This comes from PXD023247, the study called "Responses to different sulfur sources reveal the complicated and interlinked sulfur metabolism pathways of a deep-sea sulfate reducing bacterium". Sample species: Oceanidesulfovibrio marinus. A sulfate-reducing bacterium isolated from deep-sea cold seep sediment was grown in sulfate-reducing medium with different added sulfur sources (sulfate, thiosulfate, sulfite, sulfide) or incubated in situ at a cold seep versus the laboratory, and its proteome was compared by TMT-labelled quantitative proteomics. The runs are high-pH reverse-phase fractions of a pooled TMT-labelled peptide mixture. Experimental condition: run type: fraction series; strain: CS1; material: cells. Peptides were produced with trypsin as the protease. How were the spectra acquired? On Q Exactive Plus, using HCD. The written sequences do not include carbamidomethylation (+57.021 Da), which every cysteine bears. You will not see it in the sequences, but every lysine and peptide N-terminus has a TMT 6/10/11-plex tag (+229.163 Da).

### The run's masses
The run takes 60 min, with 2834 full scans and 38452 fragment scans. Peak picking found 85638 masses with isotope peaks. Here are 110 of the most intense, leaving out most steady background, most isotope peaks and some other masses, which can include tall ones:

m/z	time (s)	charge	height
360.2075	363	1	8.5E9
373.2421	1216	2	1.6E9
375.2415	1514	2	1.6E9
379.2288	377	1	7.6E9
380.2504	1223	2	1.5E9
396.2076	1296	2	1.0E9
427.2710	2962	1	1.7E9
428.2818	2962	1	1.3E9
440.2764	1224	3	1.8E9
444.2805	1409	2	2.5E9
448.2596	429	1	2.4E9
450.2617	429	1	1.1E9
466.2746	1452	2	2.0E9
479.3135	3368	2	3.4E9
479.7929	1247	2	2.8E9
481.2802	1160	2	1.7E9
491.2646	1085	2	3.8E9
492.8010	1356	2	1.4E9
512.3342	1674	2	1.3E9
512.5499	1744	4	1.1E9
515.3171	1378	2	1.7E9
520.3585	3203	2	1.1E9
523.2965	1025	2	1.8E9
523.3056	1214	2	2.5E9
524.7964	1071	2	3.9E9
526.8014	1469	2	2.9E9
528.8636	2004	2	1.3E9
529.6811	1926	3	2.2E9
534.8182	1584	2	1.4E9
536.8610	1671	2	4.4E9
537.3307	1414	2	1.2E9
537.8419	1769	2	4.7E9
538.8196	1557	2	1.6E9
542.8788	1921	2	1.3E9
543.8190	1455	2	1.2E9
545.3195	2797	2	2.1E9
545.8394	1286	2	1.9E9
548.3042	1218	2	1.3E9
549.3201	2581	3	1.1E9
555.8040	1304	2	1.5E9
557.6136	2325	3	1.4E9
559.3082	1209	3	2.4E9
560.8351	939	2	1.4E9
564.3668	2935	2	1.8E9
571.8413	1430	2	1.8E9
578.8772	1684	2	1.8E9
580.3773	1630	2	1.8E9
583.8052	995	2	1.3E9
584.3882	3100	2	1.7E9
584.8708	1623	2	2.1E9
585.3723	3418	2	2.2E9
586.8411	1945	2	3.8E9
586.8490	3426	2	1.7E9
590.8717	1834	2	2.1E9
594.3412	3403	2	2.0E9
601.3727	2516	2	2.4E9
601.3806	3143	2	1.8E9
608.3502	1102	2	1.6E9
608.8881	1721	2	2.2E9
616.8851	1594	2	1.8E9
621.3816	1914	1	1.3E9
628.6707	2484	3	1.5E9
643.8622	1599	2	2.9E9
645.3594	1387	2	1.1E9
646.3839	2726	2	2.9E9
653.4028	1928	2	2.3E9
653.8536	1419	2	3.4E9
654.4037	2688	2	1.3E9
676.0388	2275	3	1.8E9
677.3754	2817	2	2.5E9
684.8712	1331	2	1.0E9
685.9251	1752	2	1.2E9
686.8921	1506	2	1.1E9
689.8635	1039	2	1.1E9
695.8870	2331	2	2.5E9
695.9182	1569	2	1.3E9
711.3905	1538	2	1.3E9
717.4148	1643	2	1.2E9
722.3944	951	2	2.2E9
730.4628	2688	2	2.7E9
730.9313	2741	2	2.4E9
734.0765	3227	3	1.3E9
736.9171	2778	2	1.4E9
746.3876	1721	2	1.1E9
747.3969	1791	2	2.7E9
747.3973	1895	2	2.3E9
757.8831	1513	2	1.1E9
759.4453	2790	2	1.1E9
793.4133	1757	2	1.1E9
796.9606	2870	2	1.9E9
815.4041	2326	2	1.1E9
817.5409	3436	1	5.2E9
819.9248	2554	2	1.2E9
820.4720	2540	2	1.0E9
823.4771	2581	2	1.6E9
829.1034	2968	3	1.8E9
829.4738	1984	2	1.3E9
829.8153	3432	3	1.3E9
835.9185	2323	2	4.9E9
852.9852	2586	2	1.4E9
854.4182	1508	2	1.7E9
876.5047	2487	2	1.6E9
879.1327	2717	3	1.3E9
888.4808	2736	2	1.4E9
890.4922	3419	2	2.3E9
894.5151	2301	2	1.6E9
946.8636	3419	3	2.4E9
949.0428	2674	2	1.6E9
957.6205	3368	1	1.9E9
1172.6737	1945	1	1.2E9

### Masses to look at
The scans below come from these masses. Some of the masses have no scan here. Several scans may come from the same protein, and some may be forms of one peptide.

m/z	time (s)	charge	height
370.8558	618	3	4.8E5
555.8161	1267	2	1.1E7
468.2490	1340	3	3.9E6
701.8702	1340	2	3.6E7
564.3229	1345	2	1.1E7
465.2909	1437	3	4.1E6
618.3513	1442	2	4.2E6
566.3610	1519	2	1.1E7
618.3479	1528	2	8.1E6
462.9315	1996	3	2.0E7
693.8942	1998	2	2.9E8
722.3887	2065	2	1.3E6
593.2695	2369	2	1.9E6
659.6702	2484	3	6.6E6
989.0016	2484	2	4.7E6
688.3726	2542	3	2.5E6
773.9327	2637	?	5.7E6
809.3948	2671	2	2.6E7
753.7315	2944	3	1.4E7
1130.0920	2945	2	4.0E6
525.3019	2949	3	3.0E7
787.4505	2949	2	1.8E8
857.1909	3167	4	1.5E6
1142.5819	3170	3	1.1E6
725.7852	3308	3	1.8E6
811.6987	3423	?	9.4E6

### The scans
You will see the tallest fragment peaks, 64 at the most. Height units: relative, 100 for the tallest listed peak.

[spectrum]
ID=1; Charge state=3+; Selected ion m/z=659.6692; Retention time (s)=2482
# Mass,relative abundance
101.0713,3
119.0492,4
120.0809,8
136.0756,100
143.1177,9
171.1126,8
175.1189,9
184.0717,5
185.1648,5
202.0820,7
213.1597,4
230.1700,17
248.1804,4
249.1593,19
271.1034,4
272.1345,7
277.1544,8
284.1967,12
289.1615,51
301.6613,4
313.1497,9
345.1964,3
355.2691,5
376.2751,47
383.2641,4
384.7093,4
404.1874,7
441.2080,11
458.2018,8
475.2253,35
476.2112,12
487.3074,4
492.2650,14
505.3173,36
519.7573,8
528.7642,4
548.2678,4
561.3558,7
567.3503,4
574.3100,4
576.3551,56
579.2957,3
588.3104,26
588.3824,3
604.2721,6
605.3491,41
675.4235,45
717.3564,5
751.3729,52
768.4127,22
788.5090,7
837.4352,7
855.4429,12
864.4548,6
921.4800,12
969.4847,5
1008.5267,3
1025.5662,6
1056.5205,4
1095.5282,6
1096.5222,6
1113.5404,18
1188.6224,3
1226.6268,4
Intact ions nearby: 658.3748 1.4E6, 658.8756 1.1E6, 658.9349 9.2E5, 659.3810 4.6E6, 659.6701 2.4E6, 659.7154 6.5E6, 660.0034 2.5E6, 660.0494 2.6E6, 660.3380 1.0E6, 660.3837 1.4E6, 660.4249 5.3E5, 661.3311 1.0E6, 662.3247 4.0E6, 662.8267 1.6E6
What each peak is: 175.12: y(1) | 289.16: y(2) | 404.19: y(3) | 475.23: y(4) | 588.31: y(5) | 751.37: y(6) | 864.45: y(7) | 921.48: y(8) | 345.20: b(1) | 492.27: b(2) | 605.35: b(3) | 768.41: b(4) | 855.44: b(5) | 969.48: b(6) | 1056.52: b(7) | 1113.54: b(8) | 1226.63: b(9) | 272.13: y(2)-NH3 | 458.20: y(4)-NH3 | 837.44: b(5)-H2O | 1095.53: b(8)-H2O | 1096.52: b(8)-NH3 | 143.12: int. GI-CO | 171.11: int. GI | 184.07: int. SN-H2O | 202.08: int. SN | 249.16: int. IY-CO | 277.15: int. IY | 120.08: F immonium | 136.08: Y immonium | 230.17: whole tag
Suggested sequence: DFIYSNSGIYIADNR, very high

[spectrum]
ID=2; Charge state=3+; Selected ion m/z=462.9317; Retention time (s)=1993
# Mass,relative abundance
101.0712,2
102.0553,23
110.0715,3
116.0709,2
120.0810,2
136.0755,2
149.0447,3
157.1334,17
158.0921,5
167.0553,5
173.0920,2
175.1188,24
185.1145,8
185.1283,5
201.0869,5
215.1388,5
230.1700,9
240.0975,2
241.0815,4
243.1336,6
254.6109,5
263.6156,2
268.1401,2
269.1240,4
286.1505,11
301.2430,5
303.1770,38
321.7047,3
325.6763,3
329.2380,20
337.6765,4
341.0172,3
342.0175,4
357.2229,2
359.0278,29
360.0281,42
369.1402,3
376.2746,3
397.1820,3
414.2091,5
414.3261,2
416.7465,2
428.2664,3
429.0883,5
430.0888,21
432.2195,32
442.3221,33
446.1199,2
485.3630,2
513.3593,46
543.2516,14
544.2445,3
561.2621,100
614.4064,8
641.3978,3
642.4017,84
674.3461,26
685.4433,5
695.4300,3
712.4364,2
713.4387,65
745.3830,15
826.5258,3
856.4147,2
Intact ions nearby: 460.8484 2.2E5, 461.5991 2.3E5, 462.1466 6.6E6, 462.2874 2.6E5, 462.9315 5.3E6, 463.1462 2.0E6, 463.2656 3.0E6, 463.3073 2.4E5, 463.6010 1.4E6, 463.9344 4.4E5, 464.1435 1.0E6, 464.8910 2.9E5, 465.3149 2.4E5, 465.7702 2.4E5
What each peak is: 175.12: y(1) | 303.18: y(2) | 432.22: y(3) | 561.26: y(4) | 674.35: y(5) | 337.68: y(5)++ | 745.38: y(6) | 329.24: b(1) | 442.32: b(2) | 513.36: b(3) | 642.40: b(4) | 713.44: b(5) | 826.53: b(6) | 158.09: y(1)-NH3 | 286.15: y(2)-NH3 | 414.21: y(3)-H2O | 543.25: y(4)-H2O | 856.41: y(7)-H2O | 695.43: b(5)-H2O | 301.24: a(1) | 414.33: a(2) | 485.36: a(3) | 614.41: a(4) | 685.44: a(5) | 157.13: int. LA-CO | 173.09: int. AE-CO | 185.13: int. LA | 201.09: int. AE | 215.14: int. IE-CO | 243.13: int. IE | 101.07: Q immonium | 102.06: E immonium | 230.17: whole tag
Suggested sequence: VLAEAIEEQR, very high

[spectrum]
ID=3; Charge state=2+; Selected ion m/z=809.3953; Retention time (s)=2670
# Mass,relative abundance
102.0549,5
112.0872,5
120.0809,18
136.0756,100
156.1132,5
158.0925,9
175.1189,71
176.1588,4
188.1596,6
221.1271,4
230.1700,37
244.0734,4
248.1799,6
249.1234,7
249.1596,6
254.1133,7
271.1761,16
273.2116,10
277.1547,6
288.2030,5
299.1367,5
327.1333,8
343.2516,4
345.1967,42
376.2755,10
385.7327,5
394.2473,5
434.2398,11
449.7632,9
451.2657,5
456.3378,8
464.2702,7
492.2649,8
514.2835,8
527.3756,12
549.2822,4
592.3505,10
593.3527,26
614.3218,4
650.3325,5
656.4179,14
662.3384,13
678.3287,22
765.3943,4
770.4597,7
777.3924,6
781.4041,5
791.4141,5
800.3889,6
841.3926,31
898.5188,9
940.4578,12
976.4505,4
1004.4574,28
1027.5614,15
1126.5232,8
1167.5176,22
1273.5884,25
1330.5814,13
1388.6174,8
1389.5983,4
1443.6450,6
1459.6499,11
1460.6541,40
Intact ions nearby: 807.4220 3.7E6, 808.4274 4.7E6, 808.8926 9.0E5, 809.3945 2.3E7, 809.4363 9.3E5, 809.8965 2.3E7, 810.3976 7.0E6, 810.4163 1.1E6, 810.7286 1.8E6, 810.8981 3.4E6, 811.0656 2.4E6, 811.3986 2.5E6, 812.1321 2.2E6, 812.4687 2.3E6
What each peak is: 175.12: y(1) | 288.20: y(2) | 451.27: y(3) | 777.39: y(5) | 940.46: y(6) | 1126.52: y(8) | 1273.59: y(9) | 345.20: b(1) | 492.26: b(2) | 549.28: b(3) | 678.33: b(4) | 841.39: b(5) | 1004.46: b(6) | 1167.52: b(7) | 1330.58: b(8) | 158.09: y(1)-NH3 | 271.18: y(2)-NH3 | 434.24: y(3)-NH3 | 464.27: a(2) | 650.33: a(4) | 800.39: prec-H2O++ | 249.16: int. YL-CO | 277.15: int. YL | 299.14: int. YY-CO | 327.13: int. YY | 102.05: E immonium | 112.09: R-NH3 immonium | 120.08: F immonium | 136.08: Y immonium | 230.17: whole tag
Suggested sequence: DFGEYYYYLR, very high

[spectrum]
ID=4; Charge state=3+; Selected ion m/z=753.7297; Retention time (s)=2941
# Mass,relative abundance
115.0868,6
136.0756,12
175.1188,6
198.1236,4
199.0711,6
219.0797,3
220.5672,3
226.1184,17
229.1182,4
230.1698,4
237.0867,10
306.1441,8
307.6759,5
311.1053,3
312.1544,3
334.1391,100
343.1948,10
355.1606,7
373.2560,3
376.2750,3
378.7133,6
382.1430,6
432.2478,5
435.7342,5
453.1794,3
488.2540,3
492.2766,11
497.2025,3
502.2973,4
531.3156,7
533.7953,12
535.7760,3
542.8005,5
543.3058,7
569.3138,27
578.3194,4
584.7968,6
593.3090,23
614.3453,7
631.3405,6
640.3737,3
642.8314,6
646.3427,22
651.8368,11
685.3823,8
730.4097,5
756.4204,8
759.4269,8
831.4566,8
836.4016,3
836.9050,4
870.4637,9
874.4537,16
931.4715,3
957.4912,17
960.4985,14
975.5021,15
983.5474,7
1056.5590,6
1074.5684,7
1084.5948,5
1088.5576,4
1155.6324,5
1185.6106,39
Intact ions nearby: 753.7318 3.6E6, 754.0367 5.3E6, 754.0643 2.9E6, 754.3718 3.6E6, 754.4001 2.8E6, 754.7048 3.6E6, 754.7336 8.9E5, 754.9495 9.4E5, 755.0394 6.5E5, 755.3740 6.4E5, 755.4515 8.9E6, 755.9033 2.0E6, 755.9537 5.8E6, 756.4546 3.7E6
What each peak is: 175.12: y(1) | 373.26: y(3) | 502.30: y(4) | 631.34: y(5) | 730.41: y(6) | 831.46: y(7) | 960.50: y(8) | 1088.56: y(9) | 1185.61: y(10) | 593.31: y(10)++ | 432.25: b(2) | 531.32: b(3) | 646.34: b(4) | 759.43: b(5) | 874.45: b(6) | 975.50: b(7) | 1074.57: b(8) | 535.78: y(9)-H2O++ | 584.80: y(10)-NH3++ | 957.49: b(7)-H2O | 1056.56: b(8)-H2O | 355.16: int. PQE | 230.17: whole tag
Suggested sequence: AMVDLDTVPQETVEEVVR, very high

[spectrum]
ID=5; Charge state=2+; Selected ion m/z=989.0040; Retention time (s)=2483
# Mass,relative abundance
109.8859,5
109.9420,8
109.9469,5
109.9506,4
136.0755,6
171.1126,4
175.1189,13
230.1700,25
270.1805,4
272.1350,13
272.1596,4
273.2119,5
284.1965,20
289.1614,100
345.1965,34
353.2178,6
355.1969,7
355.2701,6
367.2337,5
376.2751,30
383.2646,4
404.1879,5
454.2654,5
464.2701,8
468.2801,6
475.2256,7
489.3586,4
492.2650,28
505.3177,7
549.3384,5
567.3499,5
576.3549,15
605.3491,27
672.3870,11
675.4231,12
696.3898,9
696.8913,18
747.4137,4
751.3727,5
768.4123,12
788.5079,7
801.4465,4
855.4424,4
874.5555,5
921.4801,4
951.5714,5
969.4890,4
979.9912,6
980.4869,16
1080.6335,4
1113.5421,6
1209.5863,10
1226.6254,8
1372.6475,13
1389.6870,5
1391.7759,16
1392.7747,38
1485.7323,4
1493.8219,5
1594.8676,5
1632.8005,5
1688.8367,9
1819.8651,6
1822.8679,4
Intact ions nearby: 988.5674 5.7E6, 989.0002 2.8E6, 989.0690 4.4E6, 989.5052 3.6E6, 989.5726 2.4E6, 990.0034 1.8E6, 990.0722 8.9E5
Same neutral mass as scan 1, in a different charge state and at about the same time. The peaks in common include that scan's b(8), b(9), y(1), y(2), y(3), y(4), y(6) and y(8).
What each peak is: 175.12: y(1) | 289.16: y(2) | 404.19: y(3) | 475.23: y(4) | 751.37: y(6) | 921.48: y(8) | 1209.59: y(11) | 1372.65: y(12) | 1485.73: y(13) | 1632.80: y(14) | 345.20: b(1) | 492.27: b(2) | 605.35: b(3) | 768.41: b(4) | 855.44: b(5) | 969.49: b(6) | 1113.54: b(8) | 1226.63: b(9) | 1389.69: b(10) | 1688.84: b(13) | 272.14: y(2)-NH3 | 464.27: a(2) | 979.99: prec-H2O++ | 980.49: prec-NH3++ | 171.11: int. GI | 136.08: Y immonium | 230.17: whole tag
Suggested sequence: DFIYSNSGIYIADNR, very high

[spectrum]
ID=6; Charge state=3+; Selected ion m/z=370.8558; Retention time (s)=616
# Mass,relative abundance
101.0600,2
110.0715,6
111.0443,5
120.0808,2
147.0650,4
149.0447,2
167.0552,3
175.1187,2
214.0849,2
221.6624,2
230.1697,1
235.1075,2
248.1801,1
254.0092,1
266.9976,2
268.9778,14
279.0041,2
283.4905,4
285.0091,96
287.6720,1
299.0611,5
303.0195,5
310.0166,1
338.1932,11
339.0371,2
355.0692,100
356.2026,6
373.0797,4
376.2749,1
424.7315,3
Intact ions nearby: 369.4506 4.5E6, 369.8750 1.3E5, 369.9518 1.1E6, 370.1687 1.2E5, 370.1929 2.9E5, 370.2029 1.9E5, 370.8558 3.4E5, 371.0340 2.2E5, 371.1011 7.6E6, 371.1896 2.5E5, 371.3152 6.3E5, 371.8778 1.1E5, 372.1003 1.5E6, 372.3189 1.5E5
What each peak is: no ion series assigned
Suggested sequence: no confident match

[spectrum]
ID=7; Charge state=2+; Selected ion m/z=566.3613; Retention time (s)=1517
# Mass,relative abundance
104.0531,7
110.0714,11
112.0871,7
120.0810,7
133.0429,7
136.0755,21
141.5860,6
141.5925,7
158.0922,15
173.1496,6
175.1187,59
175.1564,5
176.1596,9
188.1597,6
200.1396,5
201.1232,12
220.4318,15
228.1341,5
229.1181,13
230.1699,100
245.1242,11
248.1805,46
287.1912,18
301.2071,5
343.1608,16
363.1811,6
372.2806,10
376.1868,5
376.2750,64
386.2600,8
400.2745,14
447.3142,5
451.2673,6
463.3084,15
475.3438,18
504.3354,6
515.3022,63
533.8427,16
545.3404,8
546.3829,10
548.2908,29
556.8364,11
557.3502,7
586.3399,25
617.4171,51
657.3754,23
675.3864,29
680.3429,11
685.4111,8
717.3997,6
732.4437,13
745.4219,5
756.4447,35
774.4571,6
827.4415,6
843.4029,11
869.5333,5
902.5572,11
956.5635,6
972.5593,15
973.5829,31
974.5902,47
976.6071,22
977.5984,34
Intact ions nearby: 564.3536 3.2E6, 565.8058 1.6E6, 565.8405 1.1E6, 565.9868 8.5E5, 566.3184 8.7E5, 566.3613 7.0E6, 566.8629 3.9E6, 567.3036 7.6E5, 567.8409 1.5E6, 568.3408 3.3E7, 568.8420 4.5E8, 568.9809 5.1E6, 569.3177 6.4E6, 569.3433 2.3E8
What each peak is: 376.28: y(1) | 475.34: y(2) | 546.38: y(3) | 617.42: y(4) | 732.44: y(5) | 287.19: b(1) | 400.27: b(2) | 515.30: b(3) | 586.34: b(4) | 657.38: b(5) | 756.44: b(6) | 372.28: a(2) | 557.35: prec-H2O++ | 230.17: whole tag
Suggested sequence: GLDAAVK, very high

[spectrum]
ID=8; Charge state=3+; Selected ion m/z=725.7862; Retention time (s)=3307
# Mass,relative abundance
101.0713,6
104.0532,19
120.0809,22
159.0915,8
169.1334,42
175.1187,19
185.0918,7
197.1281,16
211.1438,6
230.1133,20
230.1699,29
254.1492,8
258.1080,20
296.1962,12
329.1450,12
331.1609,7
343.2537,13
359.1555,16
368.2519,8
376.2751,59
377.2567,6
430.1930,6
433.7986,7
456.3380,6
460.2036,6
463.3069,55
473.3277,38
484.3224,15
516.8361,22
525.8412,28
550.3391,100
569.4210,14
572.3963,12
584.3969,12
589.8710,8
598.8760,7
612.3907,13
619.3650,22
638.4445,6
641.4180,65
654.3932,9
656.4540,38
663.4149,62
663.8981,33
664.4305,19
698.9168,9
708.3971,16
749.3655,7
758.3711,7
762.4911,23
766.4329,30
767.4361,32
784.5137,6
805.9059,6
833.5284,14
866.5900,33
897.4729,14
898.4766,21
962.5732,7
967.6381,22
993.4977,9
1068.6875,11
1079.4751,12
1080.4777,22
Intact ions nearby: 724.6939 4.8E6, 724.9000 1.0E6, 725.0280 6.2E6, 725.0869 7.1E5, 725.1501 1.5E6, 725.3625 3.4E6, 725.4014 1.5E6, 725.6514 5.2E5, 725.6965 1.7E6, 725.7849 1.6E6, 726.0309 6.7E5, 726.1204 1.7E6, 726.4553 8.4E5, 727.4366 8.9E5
What each peak is: no ion series assigned
Suggested sequence: unidentified

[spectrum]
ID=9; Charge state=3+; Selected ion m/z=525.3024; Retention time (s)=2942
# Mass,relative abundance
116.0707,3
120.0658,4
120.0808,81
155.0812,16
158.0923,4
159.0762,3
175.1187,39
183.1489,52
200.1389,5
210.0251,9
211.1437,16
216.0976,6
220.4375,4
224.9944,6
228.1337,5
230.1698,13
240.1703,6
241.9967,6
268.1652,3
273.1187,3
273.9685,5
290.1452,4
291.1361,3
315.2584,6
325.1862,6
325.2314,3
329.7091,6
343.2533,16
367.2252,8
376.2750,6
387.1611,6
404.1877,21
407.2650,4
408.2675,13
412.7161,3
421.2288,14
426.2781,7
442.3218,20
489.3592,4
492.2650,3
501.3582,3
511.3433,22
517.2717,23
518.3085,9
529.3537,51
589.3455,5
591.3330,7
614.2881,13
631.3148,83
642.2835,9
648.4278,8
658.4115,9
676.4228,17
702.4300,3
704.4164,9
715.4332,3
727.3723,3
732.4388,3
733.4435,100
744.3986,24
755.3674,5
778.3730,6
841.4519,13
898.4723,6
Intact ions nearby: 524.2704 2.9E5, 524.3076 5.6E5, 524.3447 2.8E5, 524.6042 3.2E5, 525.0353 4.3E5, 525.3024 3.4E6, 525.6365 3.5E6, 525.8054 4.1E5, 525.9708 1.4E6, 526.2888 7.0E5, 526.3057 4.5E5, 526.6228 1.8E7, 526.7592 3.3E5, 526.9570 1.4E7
What each peak is: 175.12: y(1) | 290.15: y(2) | 404.19: y(3) | 517.27: y(4) | 631.31: y(5) | 744.40: y(6) | 841.45: y(7) | 421.23: y(7)++ | 898.47: y(8) | 343.25: b(1) | 442.32: b(2) | 529.35: b(3) | 676.42: b(4) | 733.44: b(5) | 158.09: y(1)-NH3 | 273.12: y(2)-NH3 | 387.16: y(3)-NH3 | 614.29: y(5)-NH3 | 727.37: y(6)-NH3 | 412.72: y(7)-NH3++ | 511.34: b(3)-H2O | 658.41: b(4)-H2O | 715.43: b(5)-H2O | 315.26: a(1) | 501.36: a(3) | 648.43: a(4) | 155.08: int. GP | 183.15: int. PI-CO | 200.14: int. IN-CO | 211.14: int. PI | 228.13: int. IN | 268.17: int. GPI | 325.19: int. PIN | 120.08: F immonium | 230.17: whole tag
Suggested sequence: LVSFGPINLNDR, very high

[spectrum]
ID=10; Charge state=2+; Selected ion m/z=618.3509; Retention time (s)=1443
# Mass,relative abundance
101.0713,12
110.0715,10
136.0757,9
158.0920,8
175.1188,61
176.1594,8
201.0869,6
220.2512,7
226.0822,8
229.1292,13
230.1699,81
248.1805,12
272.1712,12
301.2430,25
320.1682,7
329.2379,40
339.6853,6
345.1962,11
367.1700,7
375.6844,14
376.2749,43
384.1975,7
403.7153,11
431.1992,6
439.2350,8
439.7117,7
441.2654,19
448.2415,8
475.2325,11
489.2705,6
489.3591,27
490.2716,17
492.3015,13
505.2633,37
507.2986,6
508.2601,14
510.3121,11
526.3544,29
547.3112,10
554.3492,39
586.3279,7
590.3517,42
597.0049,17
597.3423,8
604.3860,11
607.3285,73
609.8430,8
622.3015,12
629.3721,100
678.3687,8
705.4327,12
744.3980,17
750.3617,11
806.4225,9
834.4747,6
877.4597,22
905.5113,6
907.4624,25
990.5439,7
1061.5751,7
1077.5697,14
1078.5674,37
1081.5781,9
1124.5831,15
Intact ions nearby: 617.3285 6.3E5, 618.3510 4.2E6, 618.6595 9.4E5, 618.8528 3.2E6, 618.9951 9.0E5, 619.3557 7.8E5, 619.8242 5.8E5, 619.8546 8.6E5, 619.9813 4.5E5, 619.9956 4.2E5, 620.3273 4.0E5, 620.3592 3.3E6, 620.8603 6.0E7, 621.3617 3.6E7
What each peak is: no ion series assigned
Suggested sequence: none found

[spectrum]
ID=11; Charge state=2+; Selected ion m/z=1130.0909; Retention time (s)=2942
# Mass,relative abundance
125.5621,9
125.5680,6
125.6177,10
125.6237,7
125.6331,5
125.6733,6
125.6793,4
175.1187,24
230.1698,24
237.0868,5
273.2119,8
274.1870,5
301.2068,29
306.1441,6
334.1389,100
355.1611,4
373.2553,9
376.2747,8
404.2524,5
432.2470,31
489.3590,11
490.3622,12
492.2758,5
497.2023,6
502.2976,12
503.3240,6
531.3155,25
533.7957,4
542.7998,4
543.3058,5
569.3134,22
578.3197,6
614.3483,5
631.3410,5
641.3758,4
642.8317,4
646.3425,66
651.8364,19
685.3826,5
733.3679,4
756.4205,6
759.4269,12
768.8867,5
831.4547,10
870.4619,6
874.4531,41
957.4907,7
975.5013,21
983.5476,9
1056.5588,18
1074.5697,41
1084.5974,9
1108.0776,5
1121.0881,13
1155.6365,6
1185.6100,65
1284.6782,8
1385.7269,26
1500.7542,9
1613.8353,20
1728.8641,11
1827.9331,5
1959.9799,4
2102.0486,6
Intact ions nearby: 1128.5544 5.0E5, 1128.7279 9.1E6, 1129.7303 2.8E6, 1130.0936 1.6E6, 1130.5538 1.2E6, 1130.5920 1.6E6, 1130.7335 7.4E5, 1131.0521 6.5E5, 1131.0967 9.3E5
Same neutral mass as scan 4, in a different charge state and at about the same time. The peaks in common include that scan's b(7), b(8), y(1), y(3), y(4), y(5), y(7) and y(10).
What each peak is: 175.12: y(1) | 274.19: y(2) | 373.26: y(3) | 502.30: y(4) | 631.34: y(5) | 831.45: y(7) | 1185.61: y(10) | 1284.68: y(11) | 1385.73: y(12) | 1500.75: y(13) | 1613.84: y(14) | 1728.86: y(15) | 1827.93: y(16) | 301.21: b(1) | 432.25: b(2) | 531.32: b(3) | 646.34: b(4) | 759.43: b(5) | 874.45: b(6) | 975.50: b(7) | 1074.57: b(8) | 957.49: b(7)-H2O | 1056.56: b(8)-H2O | 273.21: a(1) | 404.25: a(2) | 503.32: a(3) | 1121.09: prec-H2O++ | 355.16: int. PQE | 230.17: whole tag
Suggested sequence: AMVDLDTVPQETVEEVVR, very high

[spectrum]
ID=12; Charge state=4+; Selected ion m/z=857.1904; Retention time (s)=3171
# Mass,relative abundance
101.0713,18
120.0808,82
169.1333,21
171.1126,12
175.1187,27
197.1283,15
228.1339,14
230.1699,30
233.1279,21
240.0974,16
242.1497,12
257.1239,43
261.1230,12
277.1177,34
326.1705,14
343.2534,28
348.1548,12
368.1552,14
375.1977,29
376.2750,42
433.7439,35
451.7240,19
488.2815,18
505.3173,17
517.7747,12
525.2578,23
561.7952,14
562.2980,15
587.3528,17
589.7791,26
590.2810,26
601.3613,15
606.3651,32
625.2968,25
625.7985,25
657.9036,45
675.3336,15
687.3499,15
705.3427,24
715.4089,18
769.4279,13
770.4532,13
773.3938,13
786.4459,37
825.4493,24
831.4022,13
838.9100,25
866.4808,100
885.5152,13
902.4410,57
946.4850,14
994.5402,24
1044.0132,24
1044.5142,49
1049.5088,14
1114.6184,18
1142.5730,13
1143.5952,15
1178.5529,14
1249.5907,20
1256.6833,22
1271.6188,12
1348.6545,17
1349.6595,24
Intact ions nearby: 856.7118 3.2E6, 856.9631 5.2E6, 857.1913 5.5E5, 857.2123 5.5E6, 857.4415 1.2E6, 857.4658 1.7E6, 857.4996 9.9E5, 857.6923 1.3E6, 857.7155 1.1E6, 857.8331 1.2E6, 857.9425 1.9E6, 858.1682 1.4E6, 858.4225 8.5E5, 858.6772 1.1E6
What each peak is: 175.12: y(1) | 375.20: y(3) | 488.28: y(4) | 587.35: y(5) | 715.41: y(6) | 786.45: y(7) | 885.52: y(8) | 1143.60: y(10) | 343.25: b(1) | 705.34: b(4) | 946.49: b(6) | 1044.01: b(17)++ | 101.07: Q immonium | 230.17: whole tag | 1044.51: b(17)++ isotope
Suggested sequence: LCSDLQPGQRPSLTGCSPVEEVAQVLAER, high

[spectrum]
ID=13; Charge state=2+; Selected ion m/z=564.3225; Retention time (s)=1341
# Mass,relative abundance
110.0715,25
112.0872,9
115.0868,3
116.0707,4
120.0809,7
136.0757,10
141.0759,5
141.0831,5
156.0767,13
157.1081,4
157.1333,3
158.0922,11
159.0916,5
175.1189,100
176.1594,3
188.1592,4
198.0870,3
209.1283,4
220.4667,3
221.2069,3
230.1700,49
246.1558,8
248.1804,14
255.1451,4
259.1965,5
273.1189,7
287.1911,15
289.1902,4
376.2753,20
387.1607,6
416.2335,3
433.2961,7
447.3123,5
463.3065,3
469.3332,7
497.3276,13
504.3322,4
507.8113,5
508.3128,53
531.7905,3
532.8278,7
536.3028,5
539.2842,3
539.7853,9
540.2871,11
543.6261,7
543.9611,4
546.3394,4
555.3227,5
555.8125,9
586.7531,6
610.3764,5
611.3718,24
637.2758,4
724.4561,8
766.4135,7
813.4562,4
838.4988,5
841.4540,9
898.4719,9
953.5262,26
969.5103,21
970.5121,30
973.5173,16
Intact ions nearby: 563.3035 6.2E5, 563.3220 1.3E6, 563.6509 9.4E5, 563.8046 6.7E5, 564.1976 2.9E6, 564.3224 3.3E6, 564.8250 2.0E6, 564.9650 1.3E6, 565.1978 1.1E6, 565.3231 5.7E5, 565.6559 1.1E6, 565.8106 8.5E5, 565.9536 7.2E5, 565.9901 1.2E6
Against scan 9, this peptide measures about 446.25 Da lighter. Shared peaks include scan 9's y(1) and y(7). Moved by the same mass: scan 9's b(5) to 287.19 (b(1) here).
What each peak is: 175.12: y(1) | 841.45: y(7) | 287.19: b(1) | 497.33: b(3) | 611.37: b(4) | 724.46: b(5) | 838.50: b(6) | 953.53: b(7) | 157.11: y(1)-H2O | 158.09: y(1)-NH3 | 273.12: y(2)-NH3 | 387.16: y(3)-NH3 | 259.20: a(1) | 469.33: a(3) | 555.32: prec-H2O++ | 555.81: prec-NH3++ | 112.09: R-NH3 immonium | 230.17: whole tag
Suggested sequence: GPINLNDR, very high

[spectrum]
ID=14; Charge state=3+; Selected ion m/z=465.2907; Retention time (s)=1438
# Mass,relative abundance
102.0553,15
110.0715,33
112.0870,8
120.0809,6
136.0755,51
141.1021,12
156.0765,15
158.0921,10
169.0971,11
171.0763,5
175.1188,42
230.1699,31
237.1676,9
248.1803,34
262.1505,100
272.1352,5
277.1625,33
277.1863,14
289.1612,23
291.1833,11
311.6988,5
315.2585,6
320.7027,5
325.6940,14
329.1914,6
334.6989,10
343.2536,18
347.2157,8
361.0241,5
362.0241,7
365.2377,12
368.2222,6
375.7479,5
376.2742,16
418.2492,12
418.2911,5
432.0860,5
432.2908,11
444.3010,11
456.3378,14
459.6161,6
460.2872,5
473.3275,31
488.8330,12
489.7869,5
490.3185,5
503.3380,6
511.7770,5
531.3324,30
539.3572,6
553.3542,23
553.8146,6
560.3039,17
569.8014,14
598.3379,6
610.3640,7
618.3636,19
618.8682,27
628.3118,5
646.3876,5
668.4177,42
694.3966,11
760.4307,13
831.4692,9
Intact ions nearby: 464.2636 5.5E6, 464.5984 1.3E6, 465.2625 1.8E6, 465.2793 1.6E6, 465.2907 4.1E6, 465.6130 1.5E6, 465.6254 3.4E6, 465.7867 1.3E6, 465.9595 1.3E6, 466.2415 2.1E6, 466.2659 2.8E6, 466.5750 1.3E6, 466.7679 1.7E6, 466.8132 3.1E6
What each peak is: 175.12: y(1) | 289.16: y(2) | 375.75: b(2)++ | 432.29: b(3)++ | 488.83: b(4)++ | 553.35: b(5)++ | 158.09: y(1)-NH3 | 272.14: y(2)-NH3 | 459.62: prec-NH3+++ | 102.06: E immonium | 112.09: R-NH3 immonium | 136.08: Y immonium | 230.17: whole tag
Suggested sequence: KYLLENR, very high

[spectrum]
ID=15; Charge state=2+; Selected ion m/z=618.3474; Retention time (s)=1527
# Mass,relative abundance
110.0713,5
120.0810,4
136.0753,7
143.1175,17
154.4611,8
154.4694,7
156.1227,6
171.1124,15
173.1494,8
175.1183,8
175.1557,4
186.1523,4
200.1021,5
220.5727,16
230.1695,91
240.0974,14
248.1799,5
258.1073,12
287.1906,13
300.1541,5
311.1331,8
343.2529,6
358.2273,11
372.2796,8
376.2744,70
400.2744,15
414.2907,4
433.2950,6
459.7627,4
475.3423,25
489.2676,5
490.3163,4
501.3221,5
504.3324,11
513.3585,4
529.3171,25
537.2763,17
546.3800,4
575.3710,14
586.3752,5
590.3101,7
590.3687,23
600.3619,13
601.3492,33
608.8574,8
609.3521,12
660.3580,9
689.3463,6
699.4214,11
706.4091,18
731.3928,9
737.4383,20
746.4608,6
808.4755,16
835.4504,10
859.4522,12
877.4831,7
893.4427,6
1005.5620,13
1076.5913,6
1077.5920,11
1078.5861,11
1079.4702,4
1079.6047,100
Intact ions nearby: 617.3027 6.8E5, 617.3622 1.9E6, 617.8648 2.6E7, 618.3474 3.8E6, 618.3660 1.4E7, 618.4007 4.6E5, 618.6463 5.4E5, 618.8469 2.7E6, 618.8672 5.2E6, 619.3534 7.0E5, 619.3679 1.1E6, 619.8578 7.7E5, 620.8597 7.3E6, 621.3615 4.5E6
What each peak is: 175.12: y(1) | 537.28: y(4) | 893.44: y(8) | 343.25: b(1) | 414.29: b(2) | 513.36: b(3) | 699.42: b(5) | 136.08: Y immonium | 230.17: whole tag
Suggested sequence: IAVADYQAR, low

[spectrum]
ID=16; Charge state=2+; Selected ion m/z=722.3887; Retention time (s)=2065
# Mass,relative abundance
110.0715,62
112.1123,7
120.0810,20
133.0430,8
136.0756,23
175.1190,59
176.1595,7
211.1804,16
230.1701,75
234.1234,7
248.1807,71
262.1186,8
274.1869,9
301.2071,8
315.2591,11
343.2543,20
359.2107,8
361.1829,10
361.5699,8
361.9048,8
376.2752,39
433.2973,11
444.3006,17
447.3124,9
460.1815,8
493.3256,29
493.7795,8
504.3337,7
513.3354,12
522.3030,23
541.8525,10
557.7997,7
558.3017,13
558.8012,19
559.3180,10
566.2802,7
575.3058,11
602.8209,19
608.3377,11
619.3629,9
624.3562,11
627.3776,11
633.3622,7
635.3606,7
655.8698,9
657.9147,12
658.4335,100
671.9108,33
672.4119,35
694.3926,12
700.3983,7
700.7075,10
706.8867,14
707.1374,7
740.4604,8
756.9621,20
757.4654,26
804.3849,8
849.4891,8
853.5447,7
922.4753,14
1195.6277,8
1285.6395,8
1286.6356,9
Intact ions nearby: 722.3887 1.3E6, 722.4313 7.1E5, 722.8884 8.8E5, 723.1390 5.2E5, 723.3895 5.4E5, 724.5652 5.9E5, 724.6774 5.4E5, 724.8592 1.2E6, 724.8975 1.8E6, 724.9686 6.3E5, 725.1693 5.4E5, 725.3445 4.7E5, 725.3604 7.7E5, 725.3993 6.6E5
What each peak is: 175.12: y(1) | 522.30: y(4) | 359.21: b(1) | 922.48: b(6) | 361.18: y(6)-NH3++ | 136.08: Y immonium | 230.17: whole tag
Suggested sequence: EALYTDYALR, high

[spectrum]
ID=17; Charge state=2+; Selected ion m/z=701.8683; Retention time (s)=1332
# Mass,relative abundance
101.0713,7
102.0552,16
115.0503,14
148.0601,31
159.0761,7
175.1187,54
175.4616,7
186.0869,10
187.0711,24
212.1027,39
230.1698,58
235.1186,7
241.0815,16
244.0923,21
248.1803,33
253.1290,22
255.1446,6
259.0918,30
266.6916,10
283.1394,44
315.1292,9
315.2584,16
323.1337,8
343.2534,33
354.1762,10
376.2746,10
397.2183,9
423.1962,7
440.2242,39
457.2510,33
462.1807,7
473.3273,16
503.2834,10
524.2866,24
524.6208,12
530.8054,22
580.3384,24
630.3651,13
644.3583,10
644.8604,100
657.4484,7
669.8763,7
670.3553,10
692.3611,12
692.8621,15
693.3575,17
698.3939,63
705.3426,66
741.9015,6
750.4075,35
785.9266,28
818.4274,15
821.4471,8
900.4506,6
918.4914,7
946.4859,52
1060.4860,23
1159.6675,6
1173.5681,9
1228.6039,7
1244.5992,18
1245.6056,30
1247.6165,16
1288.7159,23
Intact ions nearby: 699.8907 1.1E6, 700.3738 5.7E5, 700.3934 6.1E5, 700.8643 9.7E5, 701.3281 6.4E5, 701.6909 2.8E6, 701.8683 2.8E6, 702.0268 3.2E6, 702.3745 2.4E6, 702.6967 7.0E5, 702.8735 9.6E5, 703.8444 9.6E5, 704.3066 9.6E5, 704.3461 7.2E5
Relative to scan 12, the neutral mass is about 2023.01 Da lighter. Shared peaks include that scan's b(1), b(4), b(6) and y(1).
What each peak is: 175.12: y(1) | 457.25: y(4) | 698.39: y(6) | 900.45: y(8) | 1060.49: y(9) | 343.25: b(1) | 503.28: b(2) | 705.34: b(4) | 818.43: b(5) | 946.49: b(6) | 440.22: y(4)-NH3 | 315.26: a(1) | 918.49: a(6) | 692.86: prec-H2O++ | 693.36: prec-NH3++ | 283.14: int. QPG | 101.07: Q immonium | 230.17: whole tag
Suggested sequence: LCSDLQPGQR, very high

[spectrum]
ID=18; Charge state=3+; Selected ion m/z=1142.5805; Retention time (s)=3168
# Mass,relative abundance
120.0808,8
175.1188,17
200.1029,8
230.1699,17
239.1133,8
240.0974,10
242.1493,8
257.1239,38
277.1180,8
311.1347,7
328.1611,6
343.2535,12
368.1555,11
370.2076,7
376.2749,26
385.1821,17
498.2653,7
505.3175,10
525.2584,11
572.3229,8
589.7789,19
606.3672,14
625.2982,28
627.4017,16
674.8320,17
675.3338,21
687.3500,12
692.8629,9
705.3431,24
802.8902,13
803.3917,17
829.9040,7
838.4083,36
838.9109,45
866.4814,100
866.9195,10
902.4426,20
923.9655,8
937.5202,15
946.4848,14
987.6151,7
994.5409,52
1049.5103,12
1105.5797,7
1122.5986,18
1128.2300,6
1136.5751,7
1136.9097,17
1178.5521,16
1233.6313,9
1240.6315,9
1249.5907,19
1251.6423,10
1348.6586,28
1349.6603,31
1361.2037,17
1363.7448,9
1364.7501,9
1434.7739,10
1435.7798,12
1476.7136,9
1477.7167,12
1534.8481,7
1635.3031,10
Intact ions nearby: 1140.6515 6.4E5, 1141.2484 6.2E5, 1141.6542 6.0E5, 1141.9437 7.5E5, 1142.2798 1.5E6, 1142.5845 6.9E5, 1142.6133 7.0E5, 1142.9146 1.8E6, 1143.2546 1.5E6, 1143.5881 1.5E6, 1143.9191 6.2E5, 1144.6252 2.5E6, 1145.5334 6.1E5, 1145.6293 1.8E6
The same neutral mass as scan 12, at another charge and at about the same time. Recurring here: scan 12's b(1), b(4), b(6) and y(1).
What each peak is: 175.12: y(1) | 1240.63: y(23)++ | 1361.20: y(25)++ | 343.25: b(1) | 705.34: b(4) | 946.48: b(6) | 692.86: b(10)++ | 1136.58: prec-H2O+++ | 1136.91: prec-NH3+++ | 230.17: whole tag
Suggested sequence: LCSDLQPGQRPSLTGCSPVEEVAQVLAER, low

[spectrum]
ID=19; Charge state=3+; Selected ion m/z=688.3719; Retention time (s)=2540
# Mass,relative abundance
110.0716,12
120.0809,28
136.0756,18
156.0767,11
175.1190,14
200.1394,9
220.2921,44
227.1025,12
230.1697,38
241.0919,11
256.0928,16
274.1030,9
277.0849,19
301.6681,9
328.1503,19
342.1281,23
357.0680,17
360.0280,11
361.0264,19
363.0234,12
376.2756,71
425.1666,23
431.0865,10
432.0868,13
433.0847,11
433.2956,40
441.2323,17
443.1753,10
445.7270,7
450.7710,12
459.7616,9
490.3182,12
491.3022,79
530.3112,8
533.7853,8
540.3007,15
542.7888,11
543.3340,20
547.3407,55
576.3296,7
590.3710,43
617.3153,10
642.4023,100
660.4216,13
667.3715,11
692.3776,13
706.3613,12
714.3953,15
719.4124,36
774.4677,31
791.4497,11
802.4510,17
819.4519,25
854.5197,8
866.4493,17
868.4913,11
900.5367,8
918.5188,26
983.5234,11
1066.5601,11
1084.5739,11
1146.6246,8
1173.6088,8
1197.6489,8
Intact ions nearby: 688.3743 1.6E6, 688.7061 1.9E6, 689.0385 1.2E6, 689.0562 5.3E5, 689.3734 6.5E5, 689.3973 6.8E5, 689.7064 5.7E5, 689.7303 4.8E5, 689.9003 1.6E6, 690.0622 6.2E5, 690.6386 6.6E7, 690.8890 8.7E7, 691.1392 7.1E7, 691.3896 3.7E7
What each peak is: 376.28: y(1) | 491.30: y(2) | 590.37: y(3) | 719.41: y(4) | 866.45: y(5) | 543.33: b(3) | 642.40: b(4) | 868.49: b(6) | 983.52: b(7) | 1084.57: b(8) | 1197.65: b(9) | 802.45: y(5)-CH4SO | 1066.56: b(8)-H2O | 342.13: int. PED | 443.18: int. PEDT | 230.17: whole tag
Suggested sequence: LEAVPEDTLM[Oxidation]EVDK, very high

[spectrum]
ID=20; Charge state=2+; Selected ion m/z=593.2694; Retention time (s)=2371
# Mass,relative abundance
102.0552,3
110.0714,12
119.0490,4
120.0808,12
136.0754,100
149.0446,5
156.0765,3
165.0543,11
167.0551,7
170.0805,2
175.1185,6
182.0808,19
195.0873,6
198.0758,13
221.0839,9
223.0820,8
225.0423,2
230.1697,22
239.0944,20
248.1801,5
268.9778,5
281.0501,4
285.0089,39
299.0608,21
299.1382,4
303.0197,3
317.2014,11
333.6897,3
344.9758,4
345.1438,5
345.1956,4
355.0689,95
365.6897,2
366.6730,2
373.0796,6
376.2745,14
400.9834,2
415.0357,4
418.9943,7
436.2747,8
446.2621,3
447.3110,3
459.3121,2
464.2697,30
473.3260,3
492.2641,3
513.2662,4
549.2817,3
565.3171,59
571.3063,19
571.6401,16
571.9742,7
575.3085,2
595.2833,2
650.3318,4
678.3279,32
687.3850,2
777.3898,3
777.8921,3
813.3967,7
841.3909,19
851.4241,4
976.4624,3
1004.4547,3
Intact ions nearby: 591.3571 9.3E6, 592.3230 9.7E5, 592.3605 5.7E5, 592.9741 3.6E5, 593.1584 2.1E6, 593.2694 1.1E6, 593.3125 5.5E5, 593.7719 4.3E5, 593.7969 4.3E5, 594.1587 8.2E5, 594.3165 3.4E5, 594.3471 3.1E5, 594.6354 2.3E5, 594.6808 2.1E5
Compared with scan 3, this peptide measures about 432.25 Da lighter. The peaks in common include that scan's b(1), b(2), b(3), b(4), b(5) and b(6). Shifted by that mass: that scan's y(5) to 345.14 (y(2) here).
What each peak is: 182.08: y(1) | 345.14: y(2) | 345.20: b(1) | 492.26: b(2) | 549.28: b(3) | 678.33: b(4) | 841.39: b(5) | 1004.45: b(6) | 317.20: a(1) | 464.27: a(2) | 650.33: a(4) | 813.40: a(5) | 976.46: a(6) | 102.06: E immonium | 120.08: F immonium | 136.08: Y immonium | 230.17: whole tag
Suggested sequence: DFGEYYY, moderate

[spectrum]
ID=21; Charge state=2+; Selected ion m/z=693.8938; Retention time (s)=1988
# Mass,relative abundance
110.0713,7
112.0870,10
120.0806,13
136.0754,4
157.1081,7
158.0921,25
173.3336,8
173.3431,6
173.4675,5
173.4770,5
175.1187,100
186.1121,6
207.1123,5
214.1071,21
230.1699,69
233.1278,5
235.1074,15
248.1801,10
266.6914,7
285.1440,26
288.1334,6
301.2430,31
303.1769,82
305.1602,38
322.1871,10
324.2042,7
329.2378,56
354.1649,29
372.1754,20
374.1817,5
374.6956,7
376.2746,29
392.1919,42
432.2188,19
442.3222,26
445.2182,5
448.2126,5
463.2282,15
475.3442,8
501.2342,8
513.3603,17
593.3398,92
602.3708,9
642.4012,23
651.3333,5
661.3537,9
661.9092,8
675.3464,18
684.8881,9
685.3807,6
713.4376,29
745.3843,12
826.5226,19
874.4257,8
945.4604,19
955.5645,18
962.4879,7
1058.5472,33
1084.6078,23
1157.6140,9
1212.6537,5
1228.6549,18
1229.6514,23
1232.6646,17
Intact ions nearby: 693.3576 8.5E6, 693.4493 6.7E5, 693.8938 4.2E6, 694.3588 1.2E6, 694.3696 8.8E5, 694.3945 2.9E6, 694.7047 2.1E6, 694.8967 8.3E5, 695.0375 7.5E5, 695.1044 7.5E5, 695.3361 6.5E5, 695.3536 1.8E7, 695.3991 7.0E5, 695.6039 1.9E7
The same neutral mass as scan 2, at another charge and at about the same time. Recurring here: that scan's b(3), b(4), b(5), b(6), y(1), y(2), y(3) and y(6).
What each peak is: 175.12: y(1) | 303.18: y(2) | 432.22: y(3) | 745.38: y(6) | 874.43: y(7) | 945.46: y(8) | 1058.55: y(9) | 329.24: b(1) | 442.32: b(2) | 513.36: b(3) | 642.40: b(4) | 713.44: b(5) | 826.52: b(6) | 955.56: b(7) | 1084.61: b(8) | 157.11: y(1)-H2O | 158.09: y(1)-NH3 | 301.24: a(1) | 684.89: prec-H2O++ | 685.38: prec-NH3++ | 354.16: int. IEE-H2O | 372.18: int. IEE | 112.09: R-NH3 immonium | 230.17: whole tag
Suggested sequence: VLAEAIEEQR, very high

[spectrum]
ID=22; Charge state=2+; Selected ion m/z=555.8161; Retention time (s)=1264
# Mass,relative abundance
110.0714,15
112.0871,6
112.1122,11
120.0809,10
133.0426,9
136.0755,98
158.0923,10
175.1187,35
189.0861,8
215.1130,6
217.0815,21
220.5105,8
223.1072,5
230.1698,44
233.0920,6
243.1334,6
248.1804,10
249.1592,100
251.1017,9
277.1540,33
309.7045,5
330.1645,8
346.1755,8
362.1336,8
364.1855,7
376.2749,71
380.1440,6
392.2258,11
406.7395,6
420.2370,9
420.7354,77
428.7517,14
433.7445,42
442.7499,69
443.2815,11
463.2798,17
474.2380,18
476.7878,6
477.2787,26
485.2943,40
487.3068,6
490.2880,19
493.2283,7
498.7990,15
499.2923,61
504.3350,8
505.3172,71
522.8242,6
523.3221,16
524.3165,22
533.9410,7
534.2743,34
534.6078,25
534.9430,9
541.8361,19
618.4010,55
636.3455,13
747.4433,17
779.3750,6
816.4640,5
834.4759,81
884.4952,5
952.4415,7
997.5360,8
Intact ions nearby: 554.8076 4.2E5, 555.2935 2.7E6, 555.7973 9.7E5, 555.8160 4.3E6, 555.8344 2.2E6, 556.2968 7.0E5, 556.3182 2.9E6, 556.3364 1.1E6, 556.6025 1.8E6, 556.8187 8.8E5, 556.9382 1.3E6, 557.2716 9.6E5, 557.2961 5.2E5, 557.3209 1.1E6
What each peak is: no ion series assigned
Suggested sequence: unknown

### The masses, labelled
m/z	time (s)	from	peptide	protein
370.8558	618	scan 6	unknown	-
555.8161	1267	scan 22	unknown	-
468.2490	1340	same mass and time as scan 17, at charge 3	LCSDLQPGQR	aroL
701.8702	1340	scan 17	LCSDLQPGQR	aroL
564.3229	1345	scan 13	GPINLNDR	protein-glutamate O-methyltransferase (A0A6P1ZFV8)
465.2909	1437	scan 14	KYLLENR	protein-glutamate O-methyltransferase (A0A6P1ZFV8)
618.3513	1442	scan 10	unknown	-
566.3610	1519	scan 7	GLDAAVK	HDOD domain-containing protein (A0ABX6NJA6)
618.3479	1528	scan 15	IAVADYQAR (only a guess)	HDOD domain-containing protein (A0ABX6NJA6), if the peptide is right
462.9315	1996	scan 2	VLAEAIEEQR	protein-glutamate O-methyltransferase (A0A6P1ZFV8)
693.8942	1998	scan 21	VLAEAIEEQR	protein-glutamate O-methyltransferase (A0A6P1ZFV8)
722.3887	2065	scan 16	EALYTDYALR	protein-glutamate O-methyltransferase (A0A6P1ZFV8)
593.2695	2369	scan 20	DFGEYYY (uncertain)	protein-glutamate O-methyltransferase (A0A6P1ZFV8), if the peptide is right
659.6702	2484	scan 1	DFIYSNSGIYIADNR	protein-glutamate O-methyltransferase (A0A6P1ZFV8)
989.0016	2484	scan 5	DFIYSNSGIYIADNR	protein-glutamate O-methyltransferase (A0A6P1ZFV8)
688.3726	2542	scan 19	LEAVPEDTLM[Oxidation]EVDK	fliG
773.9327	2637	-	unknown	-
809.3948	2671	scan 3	DFGEYYYYLR	protein-glutamate O-methyltransferase (A0A6P1ZFV8)
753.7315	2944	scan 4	AMVDLDTVPQETVEEVVR	fliG
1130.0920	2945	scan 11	AMVDLDTVPQETVEEVVR	fliG
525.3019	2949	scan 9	LVSFGPINLNDR	protein-glutamate O-methyltransferase (A0A6P1ZFV8)
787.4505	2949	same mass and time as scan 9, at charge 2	LVSFGPINLNDR	protein-glutamate O-methyltransferase (A0A6P1ZFV8)
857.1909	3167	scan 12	LCSDLQPGQRPSLTGCSPVEEVAQVLAER	aroL
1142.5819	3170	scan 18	LCSDLQPGQRPSLTGCSPVEEVAQVLAER (uncertain)	aroL, if the peptide is right
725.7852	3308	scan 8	unknown	-
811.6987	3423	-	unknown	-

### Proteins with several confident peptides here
- Scans 1, 2, 3, 5, 9, 13, 14, 16 and 21: 7 peptides of protein-glutamate O-methyltransferase (DQK91_12875, A0A6P1ZFV8). These scans cover residues 27-48, 60-69, 106-115, 172-181 and 208-219 of its 291 residues. Scan 20 may belong here too.
- Scans 4, 11 and 19: 2 peptides of Flagellar motor switch protein FliG (fliG, A0A6P1ZDN9). These scans cover residues 41-58 and 164-177 of its 333 residues.
- Scans 12 and 17: 2 peptides of Shikimate kinase (aroL, A0ABX6NDN4). These scans cover residues 141-169 of its 209 residues. Scan 18 may belong here too.